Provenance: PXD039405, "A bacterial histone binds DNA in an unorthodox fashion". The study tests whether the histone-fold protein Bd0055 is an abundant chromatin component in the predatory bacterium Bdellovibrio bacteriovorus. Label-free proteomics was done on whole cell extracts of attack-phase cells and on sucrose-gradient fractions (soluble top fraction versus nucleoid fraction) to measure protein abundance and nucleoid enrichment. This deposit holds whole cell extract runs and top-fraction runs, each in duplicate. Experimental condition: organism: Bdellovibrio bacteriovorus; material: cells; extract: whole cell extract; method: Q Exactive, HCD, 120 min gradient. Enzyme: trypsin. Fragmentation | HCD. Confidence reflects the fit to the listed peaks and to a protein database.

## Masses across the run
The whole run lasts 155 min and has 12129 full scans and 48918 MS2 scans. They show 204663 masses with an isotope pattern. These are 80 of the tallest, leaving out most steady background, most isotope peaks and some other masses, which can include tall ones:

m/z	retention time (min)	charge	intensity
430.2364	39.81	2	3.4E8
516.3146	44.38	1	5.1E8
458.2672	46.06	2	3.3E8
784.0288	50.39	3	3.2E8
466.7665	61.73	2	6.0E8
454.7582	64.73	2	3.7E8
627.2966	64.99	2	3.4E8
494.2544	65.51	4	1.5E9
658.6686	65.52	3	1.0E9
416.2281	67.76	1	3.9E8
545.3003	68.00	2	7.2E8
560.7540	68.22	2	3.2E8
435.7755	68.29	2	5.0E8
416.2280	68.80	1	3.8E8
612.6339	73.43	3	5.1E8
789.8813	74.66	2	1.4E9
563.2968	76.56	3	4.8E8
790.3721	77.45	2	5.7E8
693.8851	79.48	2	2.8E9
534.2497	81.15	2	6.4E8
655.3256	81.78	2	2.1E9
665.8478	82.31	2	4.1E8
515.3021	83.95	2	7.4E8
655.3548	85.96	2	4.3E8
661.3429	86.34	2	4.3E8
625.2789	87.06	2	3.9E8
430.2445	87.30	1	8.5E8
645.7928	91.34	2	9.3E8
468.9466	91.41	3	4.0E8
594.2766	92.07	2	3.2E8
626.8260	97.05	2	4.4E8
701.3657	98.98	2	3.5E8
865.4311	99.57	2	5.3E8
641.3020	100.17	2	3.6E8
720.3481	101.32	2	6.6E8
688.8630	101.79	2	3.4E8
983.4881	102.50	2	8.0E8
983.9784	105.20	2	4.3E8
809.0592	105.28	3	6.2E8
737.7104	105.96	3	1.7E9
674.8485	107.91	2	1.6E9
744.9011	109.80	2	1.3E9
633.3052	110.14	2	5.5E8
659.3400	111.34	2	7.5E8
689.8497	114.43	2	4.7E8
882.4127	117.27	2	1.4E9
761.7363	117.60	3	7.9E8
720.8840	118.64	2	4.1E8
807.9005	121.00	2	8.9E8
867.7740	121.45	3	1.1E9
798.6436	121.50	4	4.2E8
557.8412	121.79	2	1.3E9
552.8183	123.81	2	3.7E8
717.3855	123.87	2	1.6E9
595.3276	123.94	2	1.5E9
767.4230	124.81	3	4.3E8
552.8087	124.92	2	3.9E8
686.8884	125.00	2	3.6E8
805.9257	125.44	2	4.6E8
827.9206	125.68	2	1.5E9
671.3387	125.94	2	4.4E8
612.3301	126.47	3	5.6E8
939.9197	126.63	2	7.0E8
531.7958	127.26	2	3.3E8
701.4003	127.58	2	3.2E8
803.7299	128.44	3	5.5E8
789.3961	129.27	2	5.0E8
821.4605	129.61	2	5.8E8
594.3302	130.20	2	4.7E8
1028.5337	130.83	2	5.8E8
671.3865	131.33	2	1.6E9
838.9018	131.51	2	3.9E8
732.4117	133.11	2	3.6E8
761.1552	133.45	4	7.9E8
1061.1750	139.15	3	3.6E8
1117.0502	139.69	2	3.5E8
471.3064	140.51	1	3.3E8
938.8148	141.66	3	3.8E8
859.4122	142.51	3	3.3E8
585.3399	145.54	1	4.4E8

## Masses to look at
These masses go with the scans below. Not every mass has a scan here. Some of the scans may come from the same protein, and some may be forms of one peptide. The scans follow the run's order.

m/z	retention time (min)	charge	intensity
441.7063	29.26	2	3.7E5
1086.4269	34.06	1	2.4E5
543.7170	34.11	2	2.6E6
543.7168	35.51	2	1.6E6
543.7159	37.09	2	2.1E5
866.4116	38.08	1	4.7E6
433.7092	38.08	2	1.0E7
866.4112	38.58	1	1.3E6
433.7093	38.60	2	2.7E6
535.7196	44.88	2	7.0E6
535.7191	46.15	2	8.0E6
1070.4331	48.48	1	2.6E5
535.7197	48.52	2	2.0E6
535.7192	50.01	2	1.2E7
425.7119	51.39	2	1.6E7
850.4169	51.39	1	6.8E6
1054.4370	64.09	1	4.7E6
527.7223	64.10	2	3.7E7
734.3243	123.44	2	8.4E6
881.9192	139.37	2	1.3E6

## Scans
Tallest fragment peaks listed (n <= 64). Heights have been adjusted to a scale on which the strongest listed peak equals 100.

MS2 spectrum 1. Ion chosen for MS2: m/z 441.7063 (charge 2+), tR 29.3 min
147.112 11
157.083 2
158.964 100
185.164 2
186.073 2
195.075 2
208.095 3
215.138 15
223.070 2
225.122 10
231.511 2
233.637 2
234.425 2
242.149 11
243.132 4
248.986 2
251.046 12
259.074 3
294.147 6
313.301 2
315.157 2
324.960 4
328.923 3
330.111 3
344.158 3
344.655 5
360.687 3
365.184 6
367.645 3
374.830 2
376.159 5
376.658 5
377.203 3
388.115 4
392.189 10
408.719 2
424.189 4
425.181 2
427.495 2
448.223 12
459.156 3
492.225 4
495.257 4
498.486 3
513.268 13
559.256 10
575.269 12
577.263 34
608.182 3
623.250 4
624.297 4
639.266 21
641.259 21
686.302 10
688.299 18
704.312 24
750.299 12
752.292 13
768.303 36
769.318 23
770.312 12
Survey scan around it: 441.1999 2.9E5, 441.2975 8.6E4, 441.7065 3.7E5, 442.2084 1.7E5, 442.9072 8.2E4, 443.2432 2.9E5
Peak annotations: {"147.11": "y1", "294.15": "y2", "365.18": "y3", "641.26": "y5", "769.32": "y6", "242.15": "b2", "448.22": "y4-CH4SO", "577.26": "y5-CH4SO", "623.25": "y5-H2O", "752.29": "y6-NH3", "376.16": "y6-H2O++", "225.12": "b2-NH3"}
Sequences that fit:
* LQEM[+15.9949]AM[+15.9949]K - very strong
Source protein: Peptidyl-prolyl cis-trans isomerase (fkpA, Q6MK44)

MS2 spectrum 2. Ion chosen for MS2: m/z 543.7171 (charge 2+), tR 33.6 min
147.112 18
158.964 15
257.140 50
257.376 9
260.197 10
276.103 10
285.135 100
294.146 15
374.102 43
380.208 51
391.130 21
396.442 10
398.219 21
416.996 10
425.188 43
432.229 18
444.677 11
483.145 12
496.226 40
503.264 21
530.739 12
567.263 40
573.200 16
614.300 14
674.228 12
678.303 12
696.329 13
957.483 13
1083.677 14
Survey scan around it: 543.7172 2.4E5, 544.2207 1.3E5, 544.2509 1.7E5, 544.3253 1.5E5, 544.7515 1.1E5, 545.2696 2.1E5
Peak annotations: {"147.11": "y1", "294.15": "y2", "425.19": "y3", "496.23": "y4", "567.26": "y5", "432.23": "y4-CH4SO", "503.26": "y5-CH4SO", "678.30": "y6-NH3", "374.10": "b3-H2O", "573.20": "b5-H2O", "391.13": "internal DM[+15.9949]Q"}
Sequences that fit:
* EDM[+15.9949]QAAMM[+15.9949]K - strong
* EDM[+15.9949]QAAM[+15.9949]MK - very weak
Positional isomers that this scan does not fully resolve.
Source protein: Peptidyl-prolyl cis-trans isomerase (fkpA, Q6MK44)

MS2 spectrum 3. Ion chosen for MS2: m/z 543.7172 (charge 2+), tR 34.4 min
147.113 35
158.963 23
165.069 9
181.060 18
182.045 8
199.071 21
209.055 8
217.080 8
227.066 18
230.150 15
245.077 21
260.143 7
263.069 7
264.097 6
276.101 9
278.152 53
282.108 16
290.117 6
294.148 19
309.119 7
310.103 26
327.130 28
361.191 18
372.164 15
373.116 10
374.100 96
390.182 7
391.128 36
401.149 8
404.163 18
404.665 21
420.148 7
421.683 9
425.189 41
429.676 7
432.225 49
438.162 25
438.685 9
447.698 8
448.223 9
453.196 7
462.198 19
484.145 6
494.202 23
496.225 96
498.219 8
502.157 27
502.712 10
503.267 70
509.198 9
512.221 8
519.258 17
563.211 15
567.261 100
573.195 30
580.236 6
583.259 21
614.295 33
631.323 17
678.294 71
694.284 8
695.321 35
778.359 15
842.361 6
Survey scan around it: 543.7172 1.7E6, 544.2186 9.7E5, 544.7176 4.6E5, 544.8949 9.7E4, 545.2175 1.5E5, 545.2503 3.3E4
Same precursor as scan 2. A modification may sit on another residue here, which would move the fragments between the two sites. Shared peaks include scan 2's y1, y3, y4 and y5.
Peak annotations: {"147.11": "y1", "278.15": "y2", "425.19": "y3", "496.23": "y4", "567.26": "y5", "695.32": "y6", "842.36": "y7", "421.68": "y7++", "245.08": "b2", "260.14": "y2-H2O", "361.19": "y3-CH4SO", "432.23": "y4-CH4SO", "503.27": "y5-CH4SO", "631.32": "y6-CH4SO", "678.29": "y6-NH3", "778.36": "y7-CH4SO", "227.07": "b2-H2O", "374.10": "b3-H2O", "502.16": "b4-H2O", "573.20": "b5-H2O", "217.08": "a2", "263.07": "internal DM[+15.9949]", "276.10": "internal M[+15.9949]Q", "290.12": "internal AAM[+15.9949]", "391.13": "internal DM[+15.9949]Q"}
Sequences that fit:
* EDM[+15.9949]QAAM[+15.9949]MK - moderate
* EDM[+15.9949]QAAMM[+15.9949]K - very weak
Positional isomers that this scan does not fully resolve.
Source protein: Peptidyl-prolyl cis-trans isomerase (fkpA, Q6MK44)

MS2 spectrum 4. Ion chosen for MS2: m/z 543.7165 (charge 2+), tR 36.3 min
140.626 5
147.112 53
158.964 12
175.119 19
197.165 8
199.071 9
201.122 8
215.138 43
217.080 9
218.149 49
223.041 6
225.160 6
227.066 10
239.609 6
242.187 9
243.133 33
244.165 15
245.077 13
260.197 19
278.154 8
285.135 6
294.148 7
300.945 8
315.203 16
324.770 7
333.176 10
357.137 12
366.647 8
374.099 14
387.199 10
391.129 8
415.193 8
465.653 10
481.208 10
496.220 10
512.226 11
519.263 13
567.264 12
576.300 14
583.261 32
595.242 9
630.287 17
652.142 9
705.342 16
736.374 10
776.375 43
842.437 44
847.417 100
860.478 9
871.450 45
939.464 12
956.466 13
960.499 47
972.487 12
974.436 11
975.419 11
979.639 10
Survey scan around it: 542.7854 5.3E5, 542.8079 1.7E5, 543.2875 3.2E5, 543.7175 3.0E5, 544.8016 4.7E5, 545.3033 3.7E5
Peak annotations: {"147.11": "y1", "278.15": "y2", "496.22": "y4", "567.26": "y5", "245.08": "b2", "227.07": "b2-H2O", "374.10": "b3-H2O", "217.08": "a2"}
Sequences that fit:
* EDM[+15.9949]QAAM[+15.9949]MK - weak
* EDM[+15.9949]QAAMM[+15.9949]K - weak
Positional isomers that this scan does not fully resolve.
Source protein: Peptidyl-prolyl cis-trans isomerase (fkpA, Q6MK44)

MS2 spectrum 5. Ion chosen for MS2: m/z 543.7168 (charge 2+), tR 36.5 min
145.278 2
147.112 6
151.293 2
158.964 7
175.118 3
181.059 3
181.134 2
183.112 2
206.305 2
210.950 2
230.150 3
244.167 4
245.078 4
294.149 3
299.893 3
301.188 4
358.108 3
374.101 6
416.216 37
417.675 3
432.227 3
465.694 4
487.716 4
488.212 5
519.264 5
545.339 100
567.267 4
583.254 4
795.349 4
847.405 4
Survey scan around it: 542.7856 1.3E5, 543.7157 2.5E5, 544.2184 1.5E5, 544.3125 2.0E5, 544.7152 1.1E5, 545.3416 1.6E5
Peak annotations: {"147.11": "y1", "294.15": "y2", "583.25": "y5", "245.08": "b2", "230.15": "y2-CH4SO", "358.11": "b3-H2O"}
Sequences that fit:
* EDMQAAM[+15.9949]M[+15.9949]K - weak
* EDM[+15.9949]QAAMM[+15.9949]K - very weak
Positional isomers that this scan does not fully resolve.
Source protein: Peptidyl-prolyl cis-trans isomerase (fkpA, Q6MK44)

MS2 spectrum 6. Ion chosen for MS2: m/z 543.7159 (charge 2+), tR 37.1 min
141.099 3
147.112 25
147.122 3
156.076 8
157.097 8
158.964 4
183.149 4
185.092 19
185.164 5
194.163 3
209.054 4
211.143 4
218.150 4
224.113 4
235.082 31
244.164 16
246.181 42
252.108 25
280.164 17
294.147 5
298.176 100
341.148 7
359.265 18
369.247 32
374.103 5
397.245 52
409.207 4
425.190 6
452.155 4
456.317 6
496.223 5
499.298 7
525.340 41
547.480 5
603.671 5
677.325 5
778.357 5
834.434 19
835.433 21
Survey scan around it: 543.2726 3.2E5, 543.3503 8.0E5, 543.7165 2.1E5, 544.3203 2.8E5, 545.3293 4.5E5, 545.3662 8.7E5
Same precursor as scan 2, but 3 min later. The peaks in common include scan 2's y1, y2, y3 and y4.
Peak annotations: {"147.11": "y1", "294.15": "y2", "425.19": "y3", "496.22": "y4", "778.36": "y7-CH4SO", "374.10": "b3-H2O"}
Sequences that fit:
* EDM[+15.9949]QAAMM[+15.9949]K - strong
* EDM[+15.9949]QAAM[+15.9949]MK - very weak
Positional isomers that this scan does not fully resolve.
Source protein: Peptidyl-prolyl cis-trans isomerase (fkpA, Q6MK44)

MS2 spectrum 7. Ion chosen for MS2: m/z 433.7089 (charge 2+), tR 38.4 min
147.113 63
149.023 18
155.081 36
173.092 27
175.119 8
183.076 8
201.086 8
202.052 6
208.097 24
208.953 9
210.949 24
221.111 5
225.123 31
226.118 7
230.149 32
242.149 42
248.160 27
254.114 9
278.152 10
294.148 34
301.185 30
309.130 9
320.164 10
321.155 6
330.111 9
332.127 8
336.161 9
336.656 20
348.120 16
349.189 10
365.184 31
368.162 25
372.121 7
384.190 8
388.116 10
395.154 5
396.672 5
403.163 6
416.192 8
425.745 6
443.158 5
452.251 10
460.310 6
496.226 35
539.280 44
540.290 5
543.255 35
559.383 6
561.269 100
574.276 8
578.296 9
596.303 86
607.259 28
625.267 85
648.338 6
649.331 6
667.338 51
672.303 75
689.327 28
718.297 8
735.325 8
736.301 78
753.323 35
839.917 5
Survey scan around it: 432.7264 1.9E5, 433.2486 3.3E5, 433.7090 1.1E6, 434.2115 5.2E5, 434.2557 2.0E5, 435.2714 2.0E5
Relative to scan 1, the neutral mass is about 15.99 Da lighter. Shared peaks include that scan's b2, y1, y2 and y3. Shifted by that mass: scan 1's y5 to 625.27, y6 to 753.32.
Peak annotations: {"147.11": "y1", "294.15": "y2", "365.18": "y3", "496.23": "y4", "625.27": "y5", "753.32": "y6", "242.15": "b2", "230.15": "y2-CH4SO", "301.19": "y3-CH4SO", "561.27": "y5-CH4SO", "607.26": "y5-H2O", "689.33": "y6-CH4SO", "736.30": "y6-NH3", "368.16": "y6-H2O++", "225.12": "b2-NH3", "332.13": "internal EMA"}
Sequences that fit:
* LQEMAM[+15.9949]K - strong
* LQEM[+15.9949]AMK - very weak
Positional isomers that this scan does not fully resolve.
Source protein: Peptidyl-prolyl cis-trans isomerase (fkpA, Q6MK44)

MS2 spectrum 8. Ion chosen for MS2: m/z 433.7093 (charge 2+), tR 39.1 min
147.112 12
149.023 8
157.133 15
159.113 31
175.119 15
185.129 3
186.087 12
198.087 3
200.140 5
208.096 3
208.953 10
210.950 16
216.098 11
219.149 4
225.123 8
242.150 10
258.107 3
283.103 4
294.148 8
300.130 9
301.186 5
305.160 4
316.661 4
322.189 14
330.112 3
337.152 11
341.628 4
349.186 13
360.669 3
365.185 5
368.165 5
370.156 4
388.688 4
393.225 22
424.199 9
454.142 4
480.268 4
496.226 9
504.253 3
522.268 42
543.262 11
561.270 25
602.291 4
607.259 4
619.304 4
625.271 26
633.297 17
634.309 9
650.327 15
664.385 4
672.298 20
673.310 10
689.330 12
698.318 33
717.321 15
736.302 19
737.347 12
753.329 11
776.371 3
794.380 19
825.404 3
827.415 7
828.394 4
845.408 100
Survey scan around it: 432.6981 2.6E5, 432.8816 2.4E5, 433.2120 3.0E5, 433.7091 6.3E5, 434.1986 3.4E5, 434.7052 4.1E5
The same precursor as scan 7. Shared peaks include scan 7's b2, y1, y2, y3, y4, y5 and y6.
Peak annotations: {"147.11": "y1", "294.15": "y2", "365.19": "y3", "496.23": "y4", "625.27": "y5", "753.33": "y6", "242.15": "b2", "301.19": "y3-CH4SO", "561.27": "y5-CH4SO", "607.26": "y5-H2O", "689.33": "y6-CH4SO", "736.30": "y6-NH3", "368.17": "y6-H2O++", "225.12": "b2-NH3"}
Sequences that fit:
* LQEMAM[+15.9949]K - very strong
Source protein: Peptidyl-prolyl cis-trans isomerase (fkpA, Q6MK44)

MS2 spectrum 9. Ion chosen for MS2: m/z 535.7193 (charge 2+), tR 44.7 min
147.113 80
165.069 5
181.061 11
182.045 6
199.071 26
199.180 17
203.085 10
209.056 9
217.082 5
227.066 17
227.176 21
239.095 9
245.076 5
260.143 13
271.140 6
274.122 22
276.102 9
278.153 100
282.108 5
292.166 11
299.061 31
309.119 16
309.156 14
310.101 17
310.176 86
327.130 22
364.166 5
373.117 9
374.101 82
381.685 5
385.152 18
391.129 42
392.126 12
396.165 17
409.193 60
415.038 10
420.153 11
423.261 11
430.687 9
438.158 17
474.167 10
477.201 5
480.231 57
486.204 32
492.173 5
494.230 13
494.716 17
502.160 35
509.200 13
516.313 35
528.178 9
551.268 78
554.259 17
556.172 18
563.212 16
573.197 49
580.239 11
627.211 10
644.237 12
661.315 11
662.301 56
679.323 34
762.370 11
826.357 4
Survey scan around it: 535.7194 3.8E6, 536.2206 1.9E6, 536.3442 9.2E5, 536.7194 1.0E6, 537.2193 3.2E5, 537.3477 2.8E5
Compared with scan 6, this peptide measures about 15.99 Da lighter. Shared peaks include scan 6's y1. Shifted by that mass: that scan's y2 to 278.15, y3 to 409.19, y4 to 480.23.
Peak annotations: {"147.11": "y1", "278.15": "y2", "409.19": "y3", "480.23": "y4", "551.27": "y5", "679.32": "y6", "826.36": "y7", "245.08": "b2", "260.14": "y2-H2O", "662.30": "y6-NH3", "227.07": "b2-H2O", "374.10": "b3-H2O", "502.16": "b4-H2O", "573.20": "b5-H2O", "644.24": "b6-H2O", "217.08": "a2", "203.09": "internal AM", "271.14": "internal QAA", "274.12": "internal AAM", "276.10": "internal M[+15.9949]Q", "391.13": "internal DM[+15.9949]Q"}
Sequences that fit:
* EDM[+15.9949]QAAMMK - very strong
Source protein: Peptidyl-prolyl cis-trans isomerase (fkpA, Q6MK44)

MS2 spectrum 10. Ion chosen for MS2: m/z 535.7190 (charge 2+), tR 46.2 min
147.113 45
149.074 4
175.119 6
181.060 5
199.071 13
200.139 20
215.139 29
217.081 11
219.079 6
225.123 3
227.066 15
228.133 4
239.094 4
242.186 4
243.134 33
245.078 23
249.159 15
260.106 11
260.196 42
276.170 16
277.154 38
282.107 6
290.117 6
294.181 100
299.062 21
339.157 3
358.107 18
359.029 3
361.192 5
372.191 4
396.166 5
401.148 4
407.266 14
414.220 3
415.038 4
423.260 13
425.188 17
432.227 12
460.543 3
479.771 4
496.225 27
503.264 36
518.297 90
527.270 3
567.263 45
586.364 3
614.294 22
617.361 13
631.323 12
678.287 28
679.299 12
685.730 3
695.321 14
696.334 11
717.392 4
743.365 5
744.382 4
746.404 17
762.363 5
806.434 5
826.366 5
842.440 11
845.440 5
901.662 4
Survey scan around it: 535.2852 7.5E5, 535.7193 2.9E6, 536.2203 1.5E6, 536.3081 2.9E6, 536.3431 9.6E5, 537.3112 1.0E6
Same precursor as scan 9, but 2 min later. A modification may sit on another residue here, which would move the fragments between the two sites. Shared peaks include scan 9's b2, y1 and y7.
Peak annotations: {"147.11": "y1", "425.19": "y3", "496.23": "y4", "567.26": "y5", "695.32": "y6", "826.37": "y7", "245.08": "b2", "361.19": "y3-CH4SO", "432.23": "y4-CH4SO", "503.26": "y5-CH4SO", "631.32": "y6-CH4SO", "762.36": "y7-CH4SO", "227.07": "b2-H2O", "358.11": "b3-H2O", "217.08": "a2"}
Sequences that fit:
* EDMQAAMM[+15.9949]K - weak
* EDMQAAM[+15.9949]MK - weak
Positional isomers that this scan does not fully resolve.
Source protein: Peptidyl-prolyl cis-trans isomerase (fkpA, Q6MK44)

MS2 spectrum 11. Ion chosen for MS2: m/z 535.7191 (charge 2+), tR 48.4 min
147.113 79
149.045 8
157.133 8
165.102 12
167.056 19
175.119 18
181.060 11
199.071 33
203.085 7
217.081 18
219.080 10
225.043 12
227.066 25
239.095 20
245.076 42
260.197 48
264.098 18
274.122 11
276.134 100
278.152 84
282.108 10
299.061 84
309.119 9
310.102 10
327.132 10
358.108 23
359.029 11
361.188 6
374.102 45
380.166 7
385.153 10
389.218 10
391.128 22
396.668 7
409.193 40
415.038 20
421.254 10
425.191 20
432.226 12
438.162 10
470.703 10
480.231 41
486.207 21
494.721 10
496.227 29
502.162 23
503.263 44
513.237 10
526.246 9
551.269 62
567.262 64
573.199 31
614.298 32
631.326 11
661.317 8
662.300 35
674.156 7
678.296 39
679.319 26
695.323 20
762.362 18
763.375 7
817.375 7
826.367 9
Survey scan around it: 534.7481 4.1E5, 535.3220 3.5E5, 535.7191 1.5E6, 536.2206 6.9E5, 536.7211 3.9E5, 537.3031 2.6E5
Same precursor as scan 9, but 4 min later. Shared peaks include that scan's b2, y1, y2, y3, y4, y5, y6 and y7.
Peak annotations: {"147.11": "y1", "278.15": "y2", "409.19": "y3", "480.23": "y4", "551.27": "y5", "276.13": "y5++", "679.32": "y6", "826.37": "y7", "245.08": "b2", "662.30": "y6-NH3", "762.36": "y7-CH4SO", "227.07": "b2-H2O", "374.10": "b3-H2O", "502.16": "b4-H2O", "573.20": "b5-H2O", "217.08": "a2", "203.09": "internal AM", "274.12": "internal AAM", "391.13": "internal DM[+15.9949]Q"}
Sequences that fit:
* EDM[+15.9949]QAAMMK - very strong
Source protein: Peptidyl-prolyl cis-trans isomerase (fkpA, Q6MK44)

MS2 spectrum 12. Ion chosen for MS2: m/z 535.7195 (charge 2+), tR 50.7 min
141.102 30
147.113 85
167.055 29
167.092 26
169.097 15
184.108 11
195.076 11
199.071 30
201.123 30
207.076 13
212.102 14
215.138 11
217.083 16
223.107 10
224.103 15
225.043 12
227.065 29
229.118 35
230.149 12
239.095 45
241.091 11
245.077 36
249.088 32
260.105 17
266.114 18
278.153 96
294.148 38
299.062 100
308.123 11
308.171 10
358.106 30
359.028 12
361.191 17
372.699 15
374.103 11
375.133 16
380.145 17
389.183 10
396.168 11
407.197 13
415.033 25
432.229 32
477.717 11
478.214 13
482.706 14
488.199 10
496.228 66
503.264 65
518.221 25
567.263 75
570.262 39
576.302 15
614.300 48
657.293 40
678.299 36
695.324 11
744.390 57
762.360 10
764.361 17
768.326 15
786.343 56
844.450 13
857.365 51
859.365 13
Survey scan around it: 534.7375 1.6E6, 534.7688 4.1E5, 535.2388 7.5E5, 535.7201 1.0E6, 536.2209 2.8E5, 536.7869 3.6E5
Same precursor as scan 9, but 6 min later. A modification may sit on another residue here, which would move the fragments between the two sites. Recurring here: scan 9's b2, y1 and y2.
Peak annotations: {"147.11": "y1", "278.15": "y2", "496.23": "y4", "567.26": "y5", "695.32": "y6", "245.08": "b2", "361.19": "y3-CH4SO", "432.23": "y4-CH4SO", "478.21": "y4-H2O", "503.26": "y5-CH4SO", "678.30": "y6-NH3", "762.36": "y7-CH4SO", "227.07": "b2-H2O", "358.11": "b3-H2O", "217.08": "a2", "375.13": "internal DMQ"}
Sequences that fit:
* EDMQAAM[+15.9949]MK - weak
* EDMQAAMM[+15.9949]K - weak
Positional isomers that this scan does not fully resolve.
Source protein: Peptidyl-prolyl cis-trans isomerase (fkpA, Q6MK44)

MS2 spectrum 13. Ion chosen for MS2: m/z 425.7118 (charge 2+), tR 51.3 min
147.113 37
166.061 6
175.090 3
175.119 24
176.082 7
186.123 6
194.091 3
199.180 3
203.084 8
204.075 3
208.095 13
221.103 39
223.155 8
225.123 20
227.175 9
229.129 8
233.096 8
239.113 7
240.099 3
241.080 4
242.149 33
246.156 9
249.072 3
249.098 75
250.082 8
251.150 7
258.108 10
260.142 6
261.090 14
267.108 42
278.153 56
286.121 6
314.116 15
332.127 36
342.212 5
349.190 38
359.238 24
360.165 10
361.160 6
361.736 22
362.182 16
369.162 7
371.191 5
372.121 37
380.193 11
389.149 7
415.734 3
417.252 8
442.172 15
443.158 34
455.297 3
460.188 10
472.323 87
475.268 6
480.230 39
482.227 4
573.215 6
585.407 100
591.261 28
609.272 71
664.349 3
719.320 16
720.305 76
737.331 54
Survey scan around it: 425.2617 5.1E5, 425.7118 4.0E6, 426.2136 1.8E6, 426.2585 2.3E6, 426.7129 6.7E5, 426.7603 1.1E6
Compared with scan 7, the neutral mass is about 15.99 Da lighter. Recurring here: scan 7's b2 and y1. Moved by the same mass: scan 7's y2 to 278.15, y3 to 349.19, y4 to 480.23, y5 to 609.27, y6 to 737.33.
Peak annotations: {"147.11": "y1", "278.15": "y2", "349.19": "y3", "480.23": "y4", "609.27": "y5", "737.33": "y6", "242.15": "b2", "371.19": "b3", "260.14": "y2-H2O", "591.26": "y5-H2O", "719.32": "y6-H2O", "720.31": "y6-NH3", "360.17": "y6-H2O++", "225.12": "b2-NH3", "314.12": "internal EMA-H2O", "332.13": "internal EMA", "389.15": "internal QEM", "460.19": "internal QEMA"}
Sequences that fit:
* LQEMAMK - very strong
Source protein: Peptidyl-prolyl cis-trans isomerase (fkpA, Q6MK44)
Probable second peptide in the scan: EHILLAR/2 at m/z 426.26, with y1 175.12, y2 246.16, b2 267.11, y3 359.24, b3 380.19, y4 472.32, y5 585.41

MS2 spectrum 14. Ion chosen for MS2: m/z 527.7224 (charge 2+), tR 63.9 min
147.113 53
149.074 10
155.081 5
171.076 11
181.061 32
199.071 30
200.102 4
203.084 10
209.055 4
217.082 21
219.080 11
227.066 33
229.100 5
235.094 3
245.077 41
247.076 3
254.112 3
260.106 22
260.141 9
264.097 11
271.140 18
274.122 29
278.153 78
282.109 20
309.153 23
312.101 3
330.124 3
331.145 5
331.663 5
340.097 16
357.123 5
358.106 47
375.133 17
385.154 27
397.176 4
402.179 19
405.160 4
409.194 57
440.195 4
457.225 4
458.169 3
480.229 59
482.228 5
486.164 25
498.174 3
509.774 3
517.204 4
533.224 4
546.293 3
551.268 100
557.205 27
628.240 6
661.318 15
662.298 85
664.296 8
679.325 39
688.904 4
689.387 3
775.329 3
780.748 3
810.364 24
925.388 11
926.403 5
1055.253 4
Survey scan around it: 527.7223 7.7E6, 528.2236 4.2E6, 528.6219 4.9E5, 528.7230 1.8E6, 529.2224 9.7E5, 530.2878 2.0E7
Against scan 11, the neutral mass is about 15.99 Da lighter. Recurring here: that scan's b2, y1, y2, y3, y4, y5 and y6. Moved by the same mass: scan 11's y7 to 810.36.
Peak annotations: {"147.11": "y1", "278.15": "y2", "409.19": "y3", "480.23": "y4", "551.27": "y5", "679.33": "y6", "810.36": "y7", "925.39": "y8", "245.08": "b2", "260.14": "y2-H2O", "662.30": "y6-NH3", "397.18": "y7-NH3++", "227.07": "b2-H2O", "358.11": "b3-H2O", "486.16": "b4-H2O", "557.21": "b5-H2O", "628.24": "b6-H2O", "217.08": "a2", "200.10": "internal QA", "203.08": "internal AM", "219.08": "internal DM-CO", "247.08": "internal DM", "260.11": "internal MQ", "271.14": "internal QAA", "274.12": "internal AAM", "331.15": "internal MQA", "375.13": "internal DMQ", "402.18": "internal MQAA", "405.16": "internal AAMM"}
Sequences that fit:
* EDMQAAMMK - very strong
Source protein: Peptidyl-prolyl cis-trans isomerase (fkpA, Q6MK44)

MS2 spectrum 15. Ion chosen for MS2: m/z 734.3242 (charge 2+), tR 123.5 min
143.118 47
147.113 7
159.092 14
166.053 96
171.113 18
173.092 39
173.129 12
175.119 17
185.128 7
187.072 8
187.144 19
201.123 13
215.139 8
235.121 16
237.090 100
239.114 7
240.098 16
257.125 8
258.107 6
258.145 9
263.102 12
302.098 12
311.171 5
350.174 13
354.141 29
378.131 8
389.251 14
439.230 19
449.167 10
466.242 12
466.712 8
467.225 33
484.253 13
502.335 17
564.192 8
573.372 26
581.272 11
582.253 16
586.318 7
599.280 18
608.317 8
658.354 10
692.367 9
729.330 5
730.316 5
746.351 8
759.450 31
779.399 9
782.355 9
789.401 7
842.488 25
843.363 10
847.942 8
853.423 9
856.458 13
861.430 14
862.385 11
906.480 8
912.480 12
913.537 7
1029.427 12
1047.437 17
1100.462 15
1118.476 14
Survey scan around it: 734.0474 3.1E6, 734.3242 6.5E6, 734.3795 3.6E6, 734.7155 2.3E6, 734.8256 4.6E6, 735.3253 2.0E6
Peak annotations: {"166.05": "y1", "237.09": "y2", "350.17": "y3", "257.13": "b2", "484.25": "b4", "599.28": "b5", "746.35": "b6", "1047.44": "b9", "1118.48": "b10", "173.09": "y2-CH4SO", "239.11": "b2-H2O", "240.10": "b2-NH3", "354.14": "b3-NH3", "466.24": "b4-H2O", "467.23": "b4-NH3", "581.27": "b5-H2O", "582.25": "b5-NH3", "843.36": "b7-H2O", "1029.43": "b9-H2O", "1100.46": "b10-H2O", "185.13": "internal AL", "187.07": "internal DA", "258.11": "internal ADA", "263.10": "internal DF", "302.10": "internal DAD", "378.13": "internal DFD", "449.17": "internal DFDA"}
Sequences that fit:
* QQNIDFDADALAM[+15.9949] - very strong
Source protein: Peptidyl-prolyl cis-trans isomerase (fkpA, Q6MK44)

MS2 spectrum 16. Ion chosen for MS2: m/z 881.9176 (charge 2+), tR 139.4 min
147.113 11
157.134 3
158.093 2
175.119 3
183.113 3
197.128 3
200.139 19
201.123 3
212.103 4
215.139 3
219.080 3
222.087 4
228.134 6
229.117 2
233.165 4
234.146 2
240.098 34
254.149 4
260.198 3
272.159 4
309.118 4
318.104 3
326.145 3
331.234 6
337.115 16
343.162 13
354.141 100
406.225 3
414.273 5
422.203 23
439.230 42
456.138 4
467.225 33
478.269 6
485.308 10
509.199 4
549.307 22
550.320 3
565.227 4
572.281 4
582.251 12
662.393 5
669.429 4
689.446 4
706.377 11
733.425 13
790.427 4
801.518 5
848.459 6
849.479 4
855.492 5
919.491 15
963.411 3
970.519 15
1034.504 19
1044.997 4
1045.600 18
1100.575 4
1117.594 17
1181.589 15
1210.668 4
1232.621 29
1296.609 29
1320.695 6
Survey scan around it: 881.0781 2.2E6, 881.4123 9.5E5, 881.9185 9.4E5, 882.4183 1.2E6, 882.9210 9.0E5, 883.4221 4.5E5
Peak annotations: {"147.11": "y1", "260.20": "y2", "331.23": "y3", "478.27": "y4", "549.31": "y5", "662.39": "y6", "733.43": "y7", "848.46": "y8", "919.49": "y9", "1181.59": "y11", "1296.61": "y12", "240.10": "b2", "354.14": "b3", "467.23": "b4", "582.25": "b5", "414.27": "y4-CH4SO", "485.31": "y5-CH4SO", "669.43": "y7-CH4SO", "855.49": "y9-CH4SO", "970.52": "y10-CH4SO", "1117.59": "y11-CH4SO", "1232.62": "y12-CH4SO", "222.09": "b2-H2O", "337.12": "b3-NH3", "565.23": "b5-NH3", "212.10": "a2", "326.15": "a3", "439.23": "a4", "200.14": "internal NI-CO", "201.12": "internal ID-CO", "219.08": "internal AM[+15.9949]", "228.13": "internal NI", "229.12": "internal ID", "343.16": "internal NID"}
Sequences that fit:
* [-17.0265]-QQNIDFDADALAM[+15.9949]ALK - very strong
Source protein: Peptidyl-prolyl cis-trans isomerase (fkpA, Q6MK44)

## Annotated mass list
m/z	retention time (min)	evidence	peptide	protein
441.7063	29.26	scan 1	LQEM[+15.9949]AM[+15.9949]K	fkpA
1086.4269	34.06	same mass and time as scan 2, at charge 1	EDM[+15.9949]QAAMM[+15.9949]K (site uncertain)	fkpA
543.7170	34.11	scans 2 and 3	EDM[+15.9949]QAAMM[+15.9949]K (site uncertain)	fkpA
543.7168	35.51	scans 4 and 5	EDMQAAM[+15.9949]M[+15.9949]K (site uncertain)	fkpA
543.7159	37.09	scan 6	EDM[+15.9949]QAAMM[+15.9949]K (site uncertain)	fkpA
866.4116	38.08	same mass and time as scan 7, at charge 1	LQEMAM[+15.9949]K (site uncertain)	fkpA
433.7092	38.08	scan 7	LQEMAM[+15.9949]K (site uncertain)	fkpA
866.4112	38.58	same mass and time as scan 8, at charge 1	LQEMAM[+15.9949]K	fkpA
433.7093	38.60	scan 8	LQEMAM[+15.9949]K	fkpA
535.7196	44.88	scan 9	EDM[+15.9949]QAAMMK	fkpA
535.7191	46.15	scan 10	EDMQAAMM[+15.9949]K (site uncertain)	fkpA
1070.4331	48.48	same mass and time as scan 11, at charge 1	EDM[+15.9949]QAAMMK	fkpA
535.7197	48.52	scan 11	EDM[+15.9949]QAAMMK	fkpA
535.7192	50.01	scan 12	EDMQAAM[+15.9949]MK (site uncertain)	fkpA
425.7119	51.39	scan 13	LQEMAMK	fkpA
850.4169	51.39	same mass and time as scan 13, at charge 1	LQEMAMK	fkpA
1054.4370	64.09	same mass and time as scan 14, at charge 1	EDMQAAMMK	fkpA
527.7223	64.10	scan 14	EDMQAAMMK	fkpA
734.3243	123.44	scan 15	QQNIDFDADALAM[+15.9949]	fkpA
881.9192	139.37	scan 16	[-17.0265]-QQNIDFDADALAM[+15.9949]ALK	fkpA

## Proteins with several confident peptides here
- Scans 1, 2, 3, 4, 5, 6, 7, 8, 9, 10, 11, 12, 13, 14, 15 and 16: 4 peptides of Peptidyl-prolyl cis-trans isomerase (fkpA, Q6MK44). These scans cover residues 47-62 and 74-89 of its 231 residues.